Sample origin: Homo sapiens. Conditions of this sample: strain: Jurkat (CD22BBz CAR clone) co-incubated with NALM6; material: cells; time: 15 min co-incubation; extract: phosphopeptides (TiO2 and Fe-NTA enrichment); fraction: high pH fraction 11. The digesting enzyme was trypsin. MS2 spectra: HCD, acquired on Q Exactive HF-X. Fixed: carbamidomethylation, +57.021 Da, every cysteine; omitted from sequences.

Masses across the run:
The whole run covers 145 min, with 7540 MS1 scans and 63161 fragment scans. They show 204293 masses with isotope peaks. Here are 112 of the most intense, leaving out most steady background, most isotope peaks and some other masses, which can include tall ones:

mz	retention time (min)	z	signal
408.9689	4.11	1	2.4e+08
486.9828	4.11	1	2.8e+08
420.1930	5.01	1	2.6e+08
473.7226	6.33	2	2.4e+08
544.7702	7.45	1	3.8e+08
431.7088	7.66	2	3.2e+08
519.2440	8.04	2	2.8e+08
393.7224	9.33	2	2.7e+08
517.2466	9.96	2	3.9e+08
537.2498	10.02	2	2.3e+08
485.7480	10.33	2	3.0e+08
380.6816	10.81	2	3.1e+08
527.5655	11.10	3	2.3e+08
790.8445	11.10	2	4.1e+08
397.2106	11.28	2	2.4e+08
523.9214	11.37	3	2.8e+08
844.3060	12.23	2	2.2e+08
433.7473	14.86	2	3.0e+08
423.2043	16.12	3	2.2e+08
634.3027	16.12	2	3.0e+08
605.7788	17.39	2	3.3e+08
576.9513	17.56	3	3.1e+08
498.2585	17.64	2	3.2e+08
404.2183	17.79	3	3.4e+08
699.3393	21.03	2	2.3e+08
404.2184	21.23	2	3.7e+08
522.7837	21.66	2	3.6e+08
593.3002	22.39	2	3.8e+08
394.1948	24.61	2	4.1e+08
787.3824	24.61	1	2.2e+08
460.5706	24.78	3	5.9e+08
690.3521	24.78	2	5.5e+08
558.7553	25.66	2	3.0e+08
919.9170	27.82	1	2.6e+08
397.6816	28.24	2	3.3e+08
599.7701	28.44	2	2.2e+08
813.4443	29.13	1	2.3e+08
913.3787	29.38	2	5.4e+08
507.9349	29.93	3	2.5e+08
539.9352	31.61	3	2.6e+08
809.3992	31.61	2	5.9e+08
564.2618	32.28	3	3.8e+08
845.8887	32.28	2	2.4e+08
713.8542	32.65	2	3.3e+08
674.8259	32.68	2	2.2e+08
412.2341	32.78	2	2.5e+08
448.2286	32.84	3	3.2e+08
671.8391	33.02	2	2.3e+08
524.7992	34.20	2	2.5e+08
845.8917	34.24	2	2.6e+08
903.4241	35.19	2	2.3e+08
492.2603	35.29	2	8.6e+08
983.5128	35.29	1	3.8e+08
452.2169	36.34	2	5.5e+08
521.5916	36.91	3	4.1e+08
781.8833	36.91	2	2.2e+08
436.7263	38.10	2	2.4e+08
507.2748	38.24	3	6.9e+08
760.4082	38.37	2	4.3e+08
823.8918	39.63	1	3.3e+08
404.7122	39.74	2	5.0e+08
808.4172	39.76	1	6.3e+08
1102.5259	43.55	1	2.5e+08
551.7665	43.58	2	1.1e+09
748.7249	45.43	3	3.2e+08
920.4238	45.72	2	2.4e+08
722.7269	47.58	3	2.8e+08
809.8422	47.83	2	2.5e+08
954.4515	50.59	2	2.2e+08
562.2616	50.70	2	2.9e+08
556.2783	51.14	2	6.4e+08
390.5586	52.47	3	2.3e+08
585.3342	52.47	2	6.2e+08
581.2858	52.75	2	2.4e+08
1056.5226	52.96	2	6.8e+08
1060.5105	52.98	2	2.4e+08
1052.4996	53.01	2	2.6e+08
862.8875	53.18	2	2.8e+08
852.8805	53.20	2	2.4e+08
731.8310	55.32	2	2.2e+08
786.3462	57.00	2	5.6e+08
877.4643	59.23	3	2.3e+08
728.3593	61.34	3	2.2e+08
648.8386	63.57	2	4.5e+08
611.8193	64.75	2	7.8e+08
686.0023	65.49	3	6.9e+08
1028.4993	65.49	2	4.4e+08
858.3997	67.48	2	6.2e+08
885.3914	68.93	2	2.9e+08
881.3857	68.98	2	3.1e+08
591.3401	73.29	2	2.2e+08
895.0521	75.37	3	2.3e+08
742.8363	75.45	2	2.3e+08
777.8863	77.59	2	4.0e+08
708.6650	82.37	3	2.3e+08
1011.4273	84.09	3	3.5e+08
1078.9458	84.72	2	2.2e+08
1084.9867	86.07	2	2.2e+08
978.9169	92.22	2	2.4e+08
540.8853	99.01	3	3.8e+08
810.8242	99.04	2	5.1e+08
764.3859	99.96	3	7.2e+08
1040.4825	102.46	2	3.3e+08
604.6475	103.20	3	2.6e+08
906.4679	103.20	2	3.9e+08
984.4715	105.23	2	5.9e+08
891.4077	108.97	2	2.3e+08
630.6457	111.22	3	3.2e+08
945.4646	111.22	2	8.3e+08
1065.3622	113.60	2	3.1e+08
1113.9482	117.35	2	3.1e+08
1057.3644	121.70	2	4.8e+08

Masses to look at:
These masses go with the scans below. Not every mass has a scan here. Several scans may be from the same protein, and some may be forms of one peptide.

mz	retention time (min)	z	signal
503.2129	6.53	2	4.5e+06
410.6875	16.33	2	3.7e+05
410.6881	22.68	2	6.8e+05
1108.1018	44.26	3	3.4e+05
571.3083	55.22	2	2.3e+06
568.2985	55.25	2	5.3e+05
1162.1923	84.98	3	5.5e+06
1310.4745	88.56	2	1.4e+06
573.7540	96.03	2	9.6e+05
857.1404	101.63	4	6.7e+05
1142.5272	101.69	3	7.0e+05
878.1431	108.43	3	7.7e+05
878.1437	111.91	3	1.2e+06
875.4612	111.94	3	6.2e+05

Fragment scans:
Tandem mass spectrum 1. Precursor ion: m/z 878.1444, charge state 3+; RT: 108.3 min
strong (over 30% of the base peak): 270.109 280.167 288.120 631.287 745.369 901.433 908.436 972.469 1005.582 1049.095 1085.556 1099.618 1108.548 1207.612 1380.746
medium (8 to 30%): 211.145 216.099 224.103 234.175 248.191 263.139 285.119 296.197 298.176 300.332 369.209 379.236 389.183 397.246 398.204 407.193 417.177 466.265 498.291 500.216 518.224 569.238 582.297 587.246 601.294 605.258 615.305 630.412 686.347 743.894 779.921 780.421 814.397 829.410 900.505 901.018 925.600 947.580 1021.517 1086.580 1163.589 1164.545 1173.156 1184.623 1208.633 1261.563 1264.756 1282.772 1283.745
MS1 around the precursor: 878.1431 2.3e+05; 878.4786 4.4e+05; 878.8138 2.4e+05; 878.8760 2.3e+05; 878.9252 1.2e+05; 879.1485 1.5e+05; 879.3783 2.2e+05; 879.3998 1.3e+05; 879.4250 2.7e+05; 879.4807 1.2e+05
Labelled peaks:
mz,ion
1380.746,y14
1005.582,y20++
901.433,y9
972.469,y10
270.109,b3-H2O
280.167,internal SPI-H2O
1085.556,y11
1049.095,y21++
288.120,b3
1099.618,y22++
814.397,y8
248.191,y2
518.224,b5-H2O
1282.772,y14-H3PO4
630.412,internal PISVTK[Label:2H(4)]
686.347,y6
605.258,b6-H2O
1173.156,y23++
407.193,internal SAFT
1184.623,y12
615.305,y5
216.099,internal ASG
498.291,internal PISVT
296.197,internal PVV
397.246,internal PISV
900.505,y18++
901.018,b18-H2O++
298.176,internal SPI
417.177,b4-H2O
Proposed sequence: ESAFTSPISVTK[Label:2H(4)]PVVLASGAALSS[Phospho]PK[Label:2H(4)]
Confidence in the match: high, 85%
Next best: ESAFTSPISVTK[Label:2H(4)]PVVLASGAALS[Phospho]SPK[Label:2H(4)] (very low, 10%)
Too few site-determining ions to place the modification firmly.

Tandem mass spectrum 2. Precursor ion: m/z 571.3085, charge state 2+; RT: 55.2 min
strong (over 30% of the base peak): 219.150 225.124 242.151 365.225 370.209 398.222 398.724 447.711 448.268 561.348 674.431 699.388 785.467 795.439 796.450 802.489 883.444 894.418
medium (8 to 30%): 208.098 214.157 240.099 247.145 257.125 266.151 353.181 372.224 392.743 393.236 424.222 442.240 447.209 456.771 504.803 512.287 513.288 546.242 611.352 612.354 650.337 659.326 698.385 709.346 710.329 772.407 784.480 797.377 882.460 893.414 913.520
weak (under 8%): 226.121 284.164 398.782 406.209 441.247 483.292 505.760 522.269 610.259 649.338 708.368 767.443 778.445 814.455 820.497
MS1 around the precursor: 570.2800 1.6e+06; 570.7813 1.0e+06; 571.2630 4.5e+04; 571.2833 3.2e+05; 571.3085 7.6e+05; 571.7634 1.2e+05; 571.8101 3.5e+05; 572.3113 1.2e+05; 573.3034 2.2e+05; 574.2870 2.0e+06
Labelled peaks:
mz,ion
365.225,y3
802.489,y7-H3PO4
242.151,b2
561.348,y5-H3PO4
674.431,y6-H3PO4
883.444,y7-NH3
370.209,b3
225.124,b2-NH3
772.407,y6
659.326,y5
882.460,y7-H2O
353.181,b3-NH3
214.157,a2
546.242,y4
505.760,y8-H2O++
483.292,b4
Proposed sequence: LQQLLT[Phospho]PSR[Label:13C(6)]
Confidence in the match: very high, 99%

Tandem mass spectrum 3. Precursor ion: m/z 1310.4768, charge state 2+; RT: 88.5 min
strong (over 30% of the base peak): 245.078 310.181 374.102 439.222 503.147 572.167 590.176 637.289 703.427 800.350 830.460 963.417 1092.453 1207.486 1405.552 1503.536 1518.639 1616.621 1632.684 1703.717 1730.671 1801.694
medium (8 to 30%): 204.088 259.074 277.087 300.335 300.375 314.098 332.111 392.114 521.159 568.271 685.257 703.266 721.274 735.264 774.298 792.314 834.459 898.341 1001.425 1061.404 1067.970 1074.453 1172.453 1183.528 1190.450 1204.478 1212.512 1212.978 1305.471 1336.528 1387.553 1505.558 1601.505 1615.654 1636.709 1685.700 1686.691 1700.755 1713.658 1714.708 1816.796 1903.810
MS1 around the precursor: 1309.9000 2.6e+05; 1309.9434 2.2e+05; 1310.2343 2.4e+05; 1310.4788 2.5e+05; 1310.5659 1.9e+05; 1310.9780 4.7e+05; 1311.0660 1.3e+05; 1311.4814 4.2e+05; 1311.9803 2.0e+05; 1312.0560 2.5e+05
Labelled peaks:
mz,ion
800.350,y6-H3PO4
963.417,y7-H3PO4
374.102,b3-H2O
1503.536,y11-H3PO4
1801.694,y14-H3PO4
637.289,y5-H3PO4
1207.486,y9-H3PO4
1616.621,y12-H3PO4
1092.453,y8-H3PO4
1730.671,y13-H3PO4
503.147,b4-H2O
590.176,b5-H2O
439.222,y3
245.078,internal DE
310.181,y2
735.264,y5
259.074,b2-H2O
774.298,b7-H2O
392.114,b3
314.098,internal DES-H2O
568.271,y4
332.111,internal DES
1336.528,y10-H3PO4
1001.425,b9-H2O
703.266,b6-H2O
521.159,b4
1305.471,y9
1172.453,y18++
277.087,b2
721.274,b6
1601.505,y11
1061.404,y7
898.341,y6
1190.450,y8
792.314,b7
Proposed sequence: EM[Oxidation]DESLANLS[Phospho]EDEYYS[Phospho]EEER[Label:13C(6)]
Confidence in the match: very high, 99%

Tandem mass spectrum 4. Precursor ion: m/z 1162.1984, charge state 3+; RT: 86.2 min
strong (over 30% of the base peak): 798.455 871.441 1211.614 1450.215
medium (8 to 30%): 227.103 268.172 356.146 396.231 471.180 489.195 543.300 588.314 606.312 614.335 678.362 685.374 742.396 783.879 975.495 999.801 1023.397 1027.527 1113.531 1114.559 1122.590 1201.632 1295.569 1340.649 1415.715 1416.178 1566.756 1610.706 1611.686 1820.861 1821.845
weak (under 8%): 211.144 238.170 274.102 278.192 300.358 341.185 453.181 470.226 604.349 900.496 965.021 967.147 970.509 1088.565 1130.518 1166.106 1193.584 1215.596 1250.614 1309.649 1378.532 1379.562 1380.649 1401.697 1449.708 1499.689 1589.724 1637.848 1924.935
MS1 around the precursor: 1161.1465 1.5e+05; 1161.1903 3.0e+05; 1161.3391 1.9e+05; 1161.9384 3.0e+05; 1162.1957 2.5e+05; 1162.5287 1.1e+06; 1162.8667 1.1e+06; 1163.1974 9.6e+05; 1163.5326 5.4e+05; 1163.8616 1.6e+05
Labelled peaks:
mz,ion
1211.614,y12
871.441,y8
798.455,b8
356.146,internal PEE
783.879,y15++
742.396,y7
606.312,y12++
1566.756,y15
614.335,y5
227.103,internal PE
543.300,y4
1027.527,y10
1114.559,y11
396.231,y3
588.314,internal PPPPQA
268.172,y2
685.374,y6
1340.649,y13
970.509,y9
211.144,b2
470.226,internal PSGVE
341.185,internal PSGV
Proposed sequence: LPPPPPQAPPEEENES[Phospho]EPEEPSGVEGAAFQSR[Label:13C(6)]
Confidence in the match: high, 90%

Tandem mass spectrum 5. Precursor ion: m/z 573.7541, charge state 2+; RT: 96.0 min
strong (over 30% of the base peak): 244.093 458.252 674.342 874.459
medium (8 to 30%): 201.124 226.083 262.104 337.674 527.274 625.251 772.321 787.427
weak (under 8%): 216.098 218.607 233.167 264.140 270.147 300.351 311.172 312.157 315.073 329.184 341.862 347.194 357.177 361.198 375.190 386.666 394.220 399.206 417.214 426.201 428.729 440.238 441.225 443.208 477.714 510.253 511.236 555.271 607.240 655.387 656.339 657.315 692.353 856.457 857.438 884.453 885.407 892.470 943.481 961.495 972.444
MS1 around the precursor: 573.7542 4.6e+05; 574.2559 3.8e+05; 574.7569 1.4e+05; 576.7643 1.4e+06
Labelled peaks:
mz,ion
674.342,y5-H3PO4
874.459,y7-H3PO4
458.252,y3
244.093,b3-H2O
527.274,y4-H3PO4
787.427,y6-H3PO4
772.321,y5
625.251,y4
337.674,y5-H3PO4++
201.124,internal SL
262.104,b3
972.444,y7
357.177,b4-H2O
607.240,y4-H2O
885.407,y6
386.666,y5++
347.194,a4
361.198,y2
961.495,y8-H3PO4
394.220,y6-H3PO4++
443.208,y6++
441.225,y3-NH3
477.714,y7-H2O++
375.190,b4
315.073,internal FS[Phospho]
264.140,y4-H3PO4++
Proposed sequence: SSSLFS[Phospho]PWR
Confidence in the match: very high, 99%

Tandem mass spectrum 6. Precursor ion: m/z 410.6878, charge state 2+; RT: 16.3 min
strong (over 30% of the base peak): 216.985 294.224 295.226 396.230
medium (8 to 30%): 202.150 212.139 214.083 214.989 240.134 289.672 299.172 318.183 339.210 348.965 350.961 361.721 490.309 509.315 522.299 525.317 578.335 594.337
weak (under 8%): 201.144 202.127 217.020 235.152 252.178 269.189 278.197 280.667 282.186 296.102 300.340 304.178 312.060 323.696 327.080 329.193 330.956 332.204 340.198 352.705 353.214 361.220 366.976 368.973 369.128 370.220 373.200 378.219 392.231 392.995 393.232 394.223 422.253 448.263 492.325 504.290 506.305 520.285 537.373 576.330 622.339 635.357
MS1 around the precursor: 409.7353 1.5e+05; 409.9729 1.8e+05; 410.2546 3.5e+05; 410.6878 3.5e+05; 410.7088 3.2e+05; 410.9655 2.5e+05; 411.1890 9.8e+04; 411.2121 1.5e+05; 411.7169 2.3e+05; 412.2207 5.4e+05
Labelled peaks:
mz,ion
396.230,y4
318.183,y7-H3PO4++
289.672,y6-H3PO4++
509.315,y5
339.210,y3
214.083,b3-H3PO4
578.335,y6-H3PO4
635.357,y7-H3PO4
378.219,y4-H2O
312.060,b3
252.178,y2
235.152,y2-NH3
Proposed sequence: SGS[Phospho]LGSAR[Label:13C(6)]
Confidence in the match: very high, 99%

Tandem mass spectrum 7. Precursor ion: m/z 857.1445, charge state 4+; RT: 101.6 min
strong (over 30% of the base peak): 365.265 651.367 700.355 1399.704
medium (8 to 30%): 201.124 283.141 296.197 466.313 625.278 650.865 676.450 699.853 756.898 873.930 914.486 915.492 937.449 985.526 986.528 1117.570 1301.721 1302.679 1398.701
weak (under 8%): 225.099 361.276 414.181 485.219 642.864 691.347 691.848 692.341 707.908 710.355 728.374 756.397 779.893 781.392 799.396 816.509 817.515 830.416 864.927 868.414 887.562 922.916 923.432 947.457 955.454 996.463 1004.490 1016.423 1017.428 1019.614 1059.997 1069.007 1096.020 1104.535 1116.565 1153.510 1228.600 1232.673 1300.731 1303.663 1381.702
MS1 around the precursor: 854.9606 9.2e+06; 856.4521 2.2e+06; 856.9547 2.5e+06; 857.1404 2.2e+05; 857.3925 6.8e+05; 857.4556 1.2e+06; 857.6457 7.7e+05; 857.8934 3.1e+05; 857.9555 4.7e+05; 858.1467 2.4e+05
Labelled peaks:
mz,ion
873.930,y15-H3PO4++
1104.535,y19-H3PO4++
1004.490,y17-H3PO4++
996.463,y16++
922.916,y15++
955.454,b10-H2O
1069.007,y18-H3PO4++
947.457,y16-H3PO4++
710.355,b7-H2O
830.416,y14-H3PO4++
799.396,b8
779.893,y13-H3PO4++
781.392,b8-H2O
225.099,b2
1153.510,y19++
868.414,b9-H2O
Proposed sequence: SHTVTTTASSFAENFSTS[Phospho]SSSFAYDR[Label:13C(6)]EFLR[Label:13C(6)]
Confidence in the match: very low, 30%
Next best: SHTVTTTASSFAENFSTSS[Phospho]SSFAYDR[Label:13C(6)]EFLR[Label:13C(6)] (very low, 20%); SHTVTTTASSFAENFSTSSS[Phospho]SFAYDR[Label:13C(6)]EFLR[Label:13C(6)] (very low, 15%); SHTVTTTASSFAENFSTSSSS[Phospho]FAYDR[Label:13C(6)]EFLR[Label:13C(6)] (very low, 15%)
Too few site-determining ions to place the modification firmly.

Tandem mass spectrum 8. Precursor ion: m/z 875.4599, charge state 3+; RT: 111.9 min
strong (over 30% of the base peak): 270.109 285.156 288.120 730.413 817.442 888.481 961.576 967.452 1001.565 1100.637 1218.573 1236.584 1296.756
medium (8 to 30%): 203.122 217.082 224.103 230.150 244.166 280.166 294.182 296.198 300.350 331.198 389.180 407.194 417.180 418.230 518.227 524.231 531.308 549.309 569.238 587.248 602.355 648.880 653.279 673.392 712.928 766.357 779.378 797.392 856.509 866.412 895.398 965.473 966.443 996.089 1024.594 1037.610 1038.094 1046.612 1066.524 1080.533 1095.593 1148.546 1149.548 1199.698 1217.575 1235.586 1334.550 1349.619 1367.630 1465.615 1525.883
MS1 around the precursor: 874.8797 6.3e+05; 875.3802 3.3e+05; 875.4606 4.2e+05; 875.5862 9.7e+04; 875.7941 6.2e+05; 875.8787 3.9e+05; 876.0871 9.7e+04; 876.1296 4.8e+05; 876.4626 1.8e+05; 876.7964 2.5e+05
Labelled peaks:
mz,ion
888.481,y10
1296.756,y14
817.442,y9
1001.565,y11
730.413,y8
961.576,y20++
1100.637,y12
288.120,b3
270.109,b3-H2O
856.509,y18++
1046.612,y22-H3PO4++
244.166,y2
230.150,internal TK
996.089,y21-H3PO4++
296.198,internal PVV
418.230,y4
331.198,y3
531.308,y5
648.880,y14++
602.355,y6
407.194,internal SAFT
673.392,y7
1199.698,y13
518.227,b5-H2O
1525.883,y16
712.928,y15++
1095.593,y22++
217.082,b2
417.180,b4-H2O
Proposed sequence: ESAFTS[Phospho]PISVTKPVVLASGAALSSPK
Confidence in the match: very high, 98%

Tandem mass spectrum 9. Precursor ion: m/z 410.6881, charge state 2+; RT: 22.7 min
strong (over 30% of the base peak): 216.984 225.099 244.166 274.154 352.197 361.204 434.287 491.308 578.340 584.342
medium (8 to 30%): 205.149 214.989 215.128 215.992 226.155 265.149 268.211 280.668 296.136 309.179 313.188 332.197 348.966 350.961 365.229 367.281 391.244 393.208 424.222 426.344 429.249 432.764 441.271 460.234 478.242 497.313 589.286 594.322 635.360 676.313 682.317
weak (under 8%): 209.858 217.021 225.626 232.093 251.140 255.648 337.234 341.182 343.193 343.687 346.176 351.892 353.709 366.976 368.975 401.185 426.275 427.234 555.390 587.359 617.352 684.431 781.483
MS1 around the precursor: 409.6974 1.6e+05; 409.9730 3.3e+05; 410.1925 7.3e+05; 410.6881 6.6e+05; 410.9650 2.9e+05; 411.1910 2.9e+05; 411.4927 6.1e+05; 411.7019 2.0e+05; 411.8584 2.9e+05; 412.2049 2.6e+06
Labelled peaks:
mz,ion
578.340,y6-H3PO4
491.308,y5-H3PO4
635.360,y7-H3PO4
589.286,y5
676.313,y6
232.093,b3
Proposed sequence: SGSLGS[Phospho]AR[Label:13C(6)]
Confidence in the match: low, 50%

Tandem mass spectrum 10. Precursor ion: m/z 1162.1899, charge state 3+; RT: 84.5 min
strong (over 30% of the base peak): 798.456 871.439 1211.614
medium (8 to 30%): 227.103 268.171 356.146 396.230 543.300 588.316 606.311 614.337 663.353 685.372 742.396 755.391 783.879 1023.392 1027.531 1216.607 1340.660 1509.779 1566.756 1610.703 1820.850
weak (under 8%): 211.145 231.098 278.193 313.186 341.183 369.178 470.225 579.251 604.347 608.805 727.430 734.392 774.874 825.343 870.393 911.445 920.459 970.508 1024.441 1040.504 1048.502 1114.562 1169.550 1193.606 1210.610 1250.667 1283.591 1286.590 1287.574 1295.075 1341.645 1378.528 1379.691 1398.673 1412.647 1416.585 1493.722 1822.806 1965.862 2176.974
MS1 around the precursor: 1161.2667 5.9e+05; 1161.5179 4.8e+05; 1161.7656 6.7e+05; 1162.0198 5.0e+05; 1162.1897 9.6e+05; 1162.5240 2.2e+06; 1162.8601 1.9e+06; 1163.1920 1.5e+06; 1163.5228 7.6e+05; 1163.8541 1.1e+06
The same precursor as scan 4, but 2 min earlier. Recurring here: that scan's y9, y10, y11, y12, y12++, y13, y15 and y15++.
Labelled peaks:
mz,ion
1211.614,y12
798.456,b8
871.439,y8
356.146,internal PEE
783.879,y15++
742.396,y7
606.311,y12++
1566.756,y15
614.337,y5
1820.850,b17-H3PO4
543.300,y4
227.103,internal PE
1027.531,y10
1340.660,y13
588.316,internal PPPPQA
268.171,y2
685.372,y6
396.230,y3
1295.075,y24-H3PO4++
1114.562,y11
470.225,internal PSGVE
970.508,y9
211.145,b2
1493.722,b14
774.874,y15-H2O++
341.183,internal PSGV
1379.691,b13
1193.606,y12-H2O
Proposed sequence: LPPPPPQAPPEEENES[Phospho]EPEEPSGVEGAAFQSR[Label:13C(6)]
Confidence in the match: very high, 99%

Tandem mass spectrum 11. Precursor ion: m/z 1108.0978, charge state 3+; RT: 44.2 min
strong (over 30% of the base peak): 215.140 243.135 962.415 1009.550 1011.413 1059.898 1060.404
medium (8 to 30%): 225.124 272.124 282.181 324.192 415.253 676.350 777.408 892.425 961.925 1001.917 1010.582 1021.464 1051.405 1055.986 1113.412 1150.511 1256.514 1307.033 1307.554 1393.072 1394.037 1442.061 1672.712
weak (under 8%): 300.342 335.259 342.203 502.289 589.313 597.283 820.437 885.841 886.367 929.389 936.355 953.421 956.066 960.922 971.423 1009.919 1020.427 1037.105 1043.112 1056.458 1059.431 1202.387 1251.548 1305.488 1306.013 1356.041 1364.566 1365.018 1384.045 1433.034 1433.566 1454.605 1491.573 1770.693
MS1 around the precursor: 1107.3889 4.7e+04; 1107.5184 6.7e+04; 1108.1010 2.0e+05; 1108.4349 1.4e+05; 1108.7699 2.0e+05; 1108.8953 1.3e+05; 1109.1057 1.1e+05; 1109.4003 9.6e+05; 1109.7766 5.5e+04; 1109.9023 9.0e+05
Labelled peaks:
mz,ion
243.135,b2
215.140,a2
777.408,y7
1442.061,y27-H3PO4++
1021.464,y9
1150.511,y10
1307.554,b13-H2O
415.253,y3
892.425,y8
272.124,internal VGD
676.350,y6
324.192,b3-H2O
225.124,b2-H2O
1491.573,y28-H3PO4++
1356.041,y25-H3PO4++
589.313,y5
1770.693,y16-H3PO4
597.283,b6-H2O
502.289,y4
1454.605,b14
885.841,y16-H3PO4++
1251.548,y11
342.203,b3
1056.458,b11-NH3
Proposed sequence: ELVGDTGSQEGDHEPS[Phospho]GS[Phospho]ETEEDTSSSPHR[Label:13C(6)]
Confidence in the match: moderate, 80%
Next best: ELVGDTGSQEGDHEPSGS[Phospho]ET[Phospho]EEDTSSSPHR[Label:13C(6)] (very low, 5%)
Too few site-determining ions to place the modification firmly.

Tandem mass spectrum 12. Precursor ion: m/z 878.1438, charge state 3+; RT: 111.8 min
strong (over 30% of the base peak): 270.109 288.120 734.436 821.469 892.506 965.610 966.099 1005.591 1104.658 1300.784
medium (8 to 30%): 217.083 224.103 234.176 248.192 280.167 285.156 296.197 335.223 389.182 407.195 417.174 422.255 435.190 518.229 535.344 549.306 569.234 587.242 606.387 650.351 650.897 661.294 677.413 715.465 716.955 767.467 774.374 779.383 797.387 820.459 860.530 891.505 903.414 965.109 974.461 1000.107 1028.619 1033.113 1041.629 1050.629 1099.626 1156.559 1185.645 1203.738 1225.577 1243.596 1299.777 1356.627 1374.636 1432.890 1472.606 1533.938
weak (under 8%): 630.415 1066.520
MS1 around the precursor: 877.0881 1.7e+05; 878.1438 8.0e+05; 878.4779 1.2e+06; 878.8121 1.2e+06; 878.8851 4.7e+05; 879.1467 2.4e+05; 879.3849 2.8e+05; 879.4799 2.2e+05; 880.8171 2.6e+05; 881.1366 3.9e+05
Same precursor as scan 1, but 4 min later. A modification may sit on another residue here, which would move the fragments between the two sites. The peaks in common include scan 1's b3, y2 and y22++.
Labelled peaks:
mz,ion
1300.784,y14
892.506,y10
821.469,y9
1005.591,y11
734.436,y8
1104.658,y12
270.109,b3-H2O
288.120,b3
1050.629,y22-H3PO4++
248.192,y2
860.530,y18++
1000.107,y21-H3PO4++
296.197,internal PVV
234.176,internal TK[Label:2H(4)]
335.223,y3
1099.626,y22++
422.255,y4
407.195,a4
1533.938,y16
535.344,y5
417.174,b4-H2O
1203.738,y13
518.229,b5-H2O
677.413,y7
650.897,y14++
217.083,b2
716.955,y15++
435.190,b4
1432.890,y15
630.415,internal PISVTK[Label:2H(4)]
Proposed sequence: ESAFTS[Phospho]PISVTK[Label:2H(4)]PVVLASGAALSSPK[Label:2H(4)]
Confidence in the match: very high, 98%

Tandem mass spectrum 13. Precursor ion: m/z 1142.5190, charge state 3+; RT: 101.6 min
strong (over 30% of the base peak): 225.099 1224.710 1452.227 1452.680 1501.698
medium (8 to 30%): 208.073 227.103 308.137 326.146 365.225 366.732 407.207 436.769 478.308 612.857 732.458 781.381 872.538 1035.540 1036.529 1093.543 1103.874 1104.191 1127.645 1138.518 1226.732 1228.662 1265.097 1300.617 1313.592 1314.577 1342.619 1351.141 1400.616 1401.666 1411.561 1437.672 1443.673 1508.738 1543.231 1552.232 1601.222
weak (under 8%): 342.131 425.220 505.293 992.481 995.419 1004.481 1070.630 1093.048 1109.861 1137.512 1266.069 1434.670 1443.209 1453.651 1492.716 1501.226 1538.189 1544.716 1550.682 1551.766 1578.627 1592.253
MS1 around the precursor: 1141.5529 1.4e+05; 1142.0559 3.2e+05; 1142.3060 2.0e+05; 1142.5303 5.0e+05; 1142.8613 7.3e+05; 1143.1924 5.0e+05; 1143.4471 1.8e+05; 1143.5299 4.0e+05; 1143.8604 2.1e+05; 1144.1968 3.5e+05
Labelled peaks:
mz,ion
225.099,b2
1501.698,y27-H3PO4++
326.146,b3
1552.232,y28-H3PO4++
1401.666,y25-H3PO4++
308.137,b3-H2O
1351.141,y24-H3PO4++
407.207,b4-H2O
1265.097,y22-H3PO4++
366.732,y5++
1300.617,y23-H3PO4++
732.458,y5
1601.222,y28++
781.381,b8-H2O
1228.662,y9
1004.481,y17-H3PO4++
1434.670,b14
1550.682,y27++
425.220,b4
1109.861,precursor-H3PO4+++
Proposed sequence: SHTVTTTASSFAENFSTSSSS[Phospho]FAYDR[Label:13C(6)]EFLR[Label:13C(6)]
Confidence in the match: very low, 20%
Next best: SHTVTTTASSFAENFSTSS[Phospho]SSFAYDR[Label:13C(6)]EFLR[Label:13C(6)] (very low, 15%); SHTVTTTASSFAENFSTS[Phospho]SSSFAYDR[Label:13C(6)]EFLR[Label:13C(6)] (very low, 15%); SHTVTTTASSFAENFS[Phospho]TSSSSFAYDR[Label:13C(6)]EFLR[Label:13C(6)] (very low, 15%)
Too few site-determining ions to place the modification firmly.

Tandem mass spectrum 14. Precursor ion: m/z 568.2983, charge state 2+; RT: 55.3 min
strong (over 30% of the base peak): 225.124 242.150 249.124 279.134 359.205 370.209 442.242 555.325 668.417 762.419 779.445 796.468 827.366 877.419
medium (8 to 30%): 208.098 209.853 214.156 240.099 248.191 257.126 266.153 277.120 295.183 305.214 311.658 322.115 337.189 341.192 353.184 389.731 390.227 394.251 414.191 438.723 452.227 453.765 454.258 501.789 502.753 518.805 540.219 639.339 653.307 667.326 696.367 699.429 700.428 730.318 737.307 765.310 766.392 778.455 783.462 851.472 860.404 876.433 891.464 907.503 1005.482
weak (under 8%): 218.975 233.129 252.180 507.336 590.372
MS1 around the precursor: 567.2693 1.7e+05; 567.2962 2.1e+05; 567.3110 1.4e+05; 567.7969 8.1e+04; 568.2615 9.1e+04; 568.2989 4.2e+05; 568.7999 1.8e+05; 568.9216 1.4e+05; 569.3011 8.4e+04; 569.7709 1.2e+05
Relative to scan 2, this peptide measures about 6.02 Da lighter. Shared peaks include that scan's b2 and b3. Moved by the same mass: scan 2's y3 to 359.205, y4 to 540.219, y5 to 653.307, y6 to 766.392.
Labelled peaks:
mz,ion
359.205,y3
242.150,b2
796.468,y7-H3PO4
555.325,y5-H3PO4
442.242,y4-H3PO4
877.419,y7-NH3
668.417,y6-H3PO4
225.124,b2-NH3
370.209,b3
766.392,y6
653.307,y5
502.753,y8-H2O++
876.433,y7-H2O
353.184,b3-NH3
438.723,y7-H2O++
257.126,internal QQ
214.156,a2
540.219,y4
341.192,y3-H2O
1005.482,y8-NH3
Proposed sequence: LQQLLT[Phospho]PSR
Confidence in the match: very high, 98%

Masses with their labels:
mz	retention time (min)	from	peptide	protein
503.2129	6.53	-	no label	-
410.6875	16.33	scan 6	SGS[Phospho]LGSAR[Label:13C(6)]	DENND4B
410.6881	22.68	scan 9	SGSLGS[Phospho]AR[Label:13C(6)] (uncertain)	DENND4B, if the peptide is right
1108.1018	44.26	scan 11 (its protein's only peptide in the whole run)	ELVGDTGSQEGDHEPS[Phospho]GS[Phospho]ETEEDTSSSPHR[Label:13C(6)] (site uncertain)	SMIM13 (rests on one peptide)
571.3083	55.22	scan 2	LQQLLT[Phospho]PSR[Label:13C(6)]	DENND4B
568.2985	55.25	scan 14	LQQLLT[Phospho]PSR	DENND4B
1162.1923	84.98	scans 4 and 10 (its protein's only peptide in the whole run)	LPPPPPQAPPEEENES[Phospho]EPEEPSGVEGAAFQSR[Label:13C(6)]	KDM1A (rests on one peptide)
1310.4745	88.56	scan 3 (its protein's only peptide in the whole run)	EM[Oxidation]DESLANLS[Phospho]EDEYYS[Phospho]EEER[Label:13C(6)]	KDM1A (rests on one peptide)
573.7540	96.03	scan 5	SSSLFS[Phospho]PWR	GPBP1L1
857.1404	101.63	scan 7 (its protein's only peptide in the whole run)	SHTVTTTASSFAENFSTS[Phospho]SSSFAYDR[Label:13C(6)]EFLR[Label:13C(6)] (site uncertain)	CMTM8 (rests on one peptide)
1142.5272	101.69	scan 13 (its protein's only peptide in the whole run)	SHTVTTTASSFAENFSTSSSS[Phospho]FAYDR[Label:13C(6)]EFLR[Label:13C(6)] (only a guess)	CMTM8, if the peptide is right (rests on one peptide)
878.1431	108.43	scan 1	ESAFTSPISVTK[Label:2H(4)]PVVLASGAALSS[Phospho]PK[Label:2H(4)] (site uncertain)	GPBP1L1
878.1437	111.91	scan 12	ESAFTS[Phospho]PISVTK[Label:2H(4)]PVVLASGAALSSPK[Label:2H(4)]	GPBP1L1
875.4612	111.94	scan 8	ESAFTS[Phospho]PISVTKPVVLASGAALSSPK	GPBP1L1

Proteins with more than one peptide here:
- Scans 1, 5, 8 and 12: 2 peptides of Vasculin-like protein 1 (GPBP1L1, Q9HC44). These scans cover residues 269-294 and 440-448 of its 474 residues.
- Scans 2, 6 and 14: 2 peptides of DENN domain-containing protein 4B (DENND4B, O75064). These scans cover residues 961-968 and 1061-1069 of its 1496 residues. Scan 9 may belong here too.
- Scans 3, 4 and 10: 2 peptides of Lysine-specific histone demethylase 1A (KDM1A, O60341). These scans cover residues 122-141 and 151-182 of its 852 residues.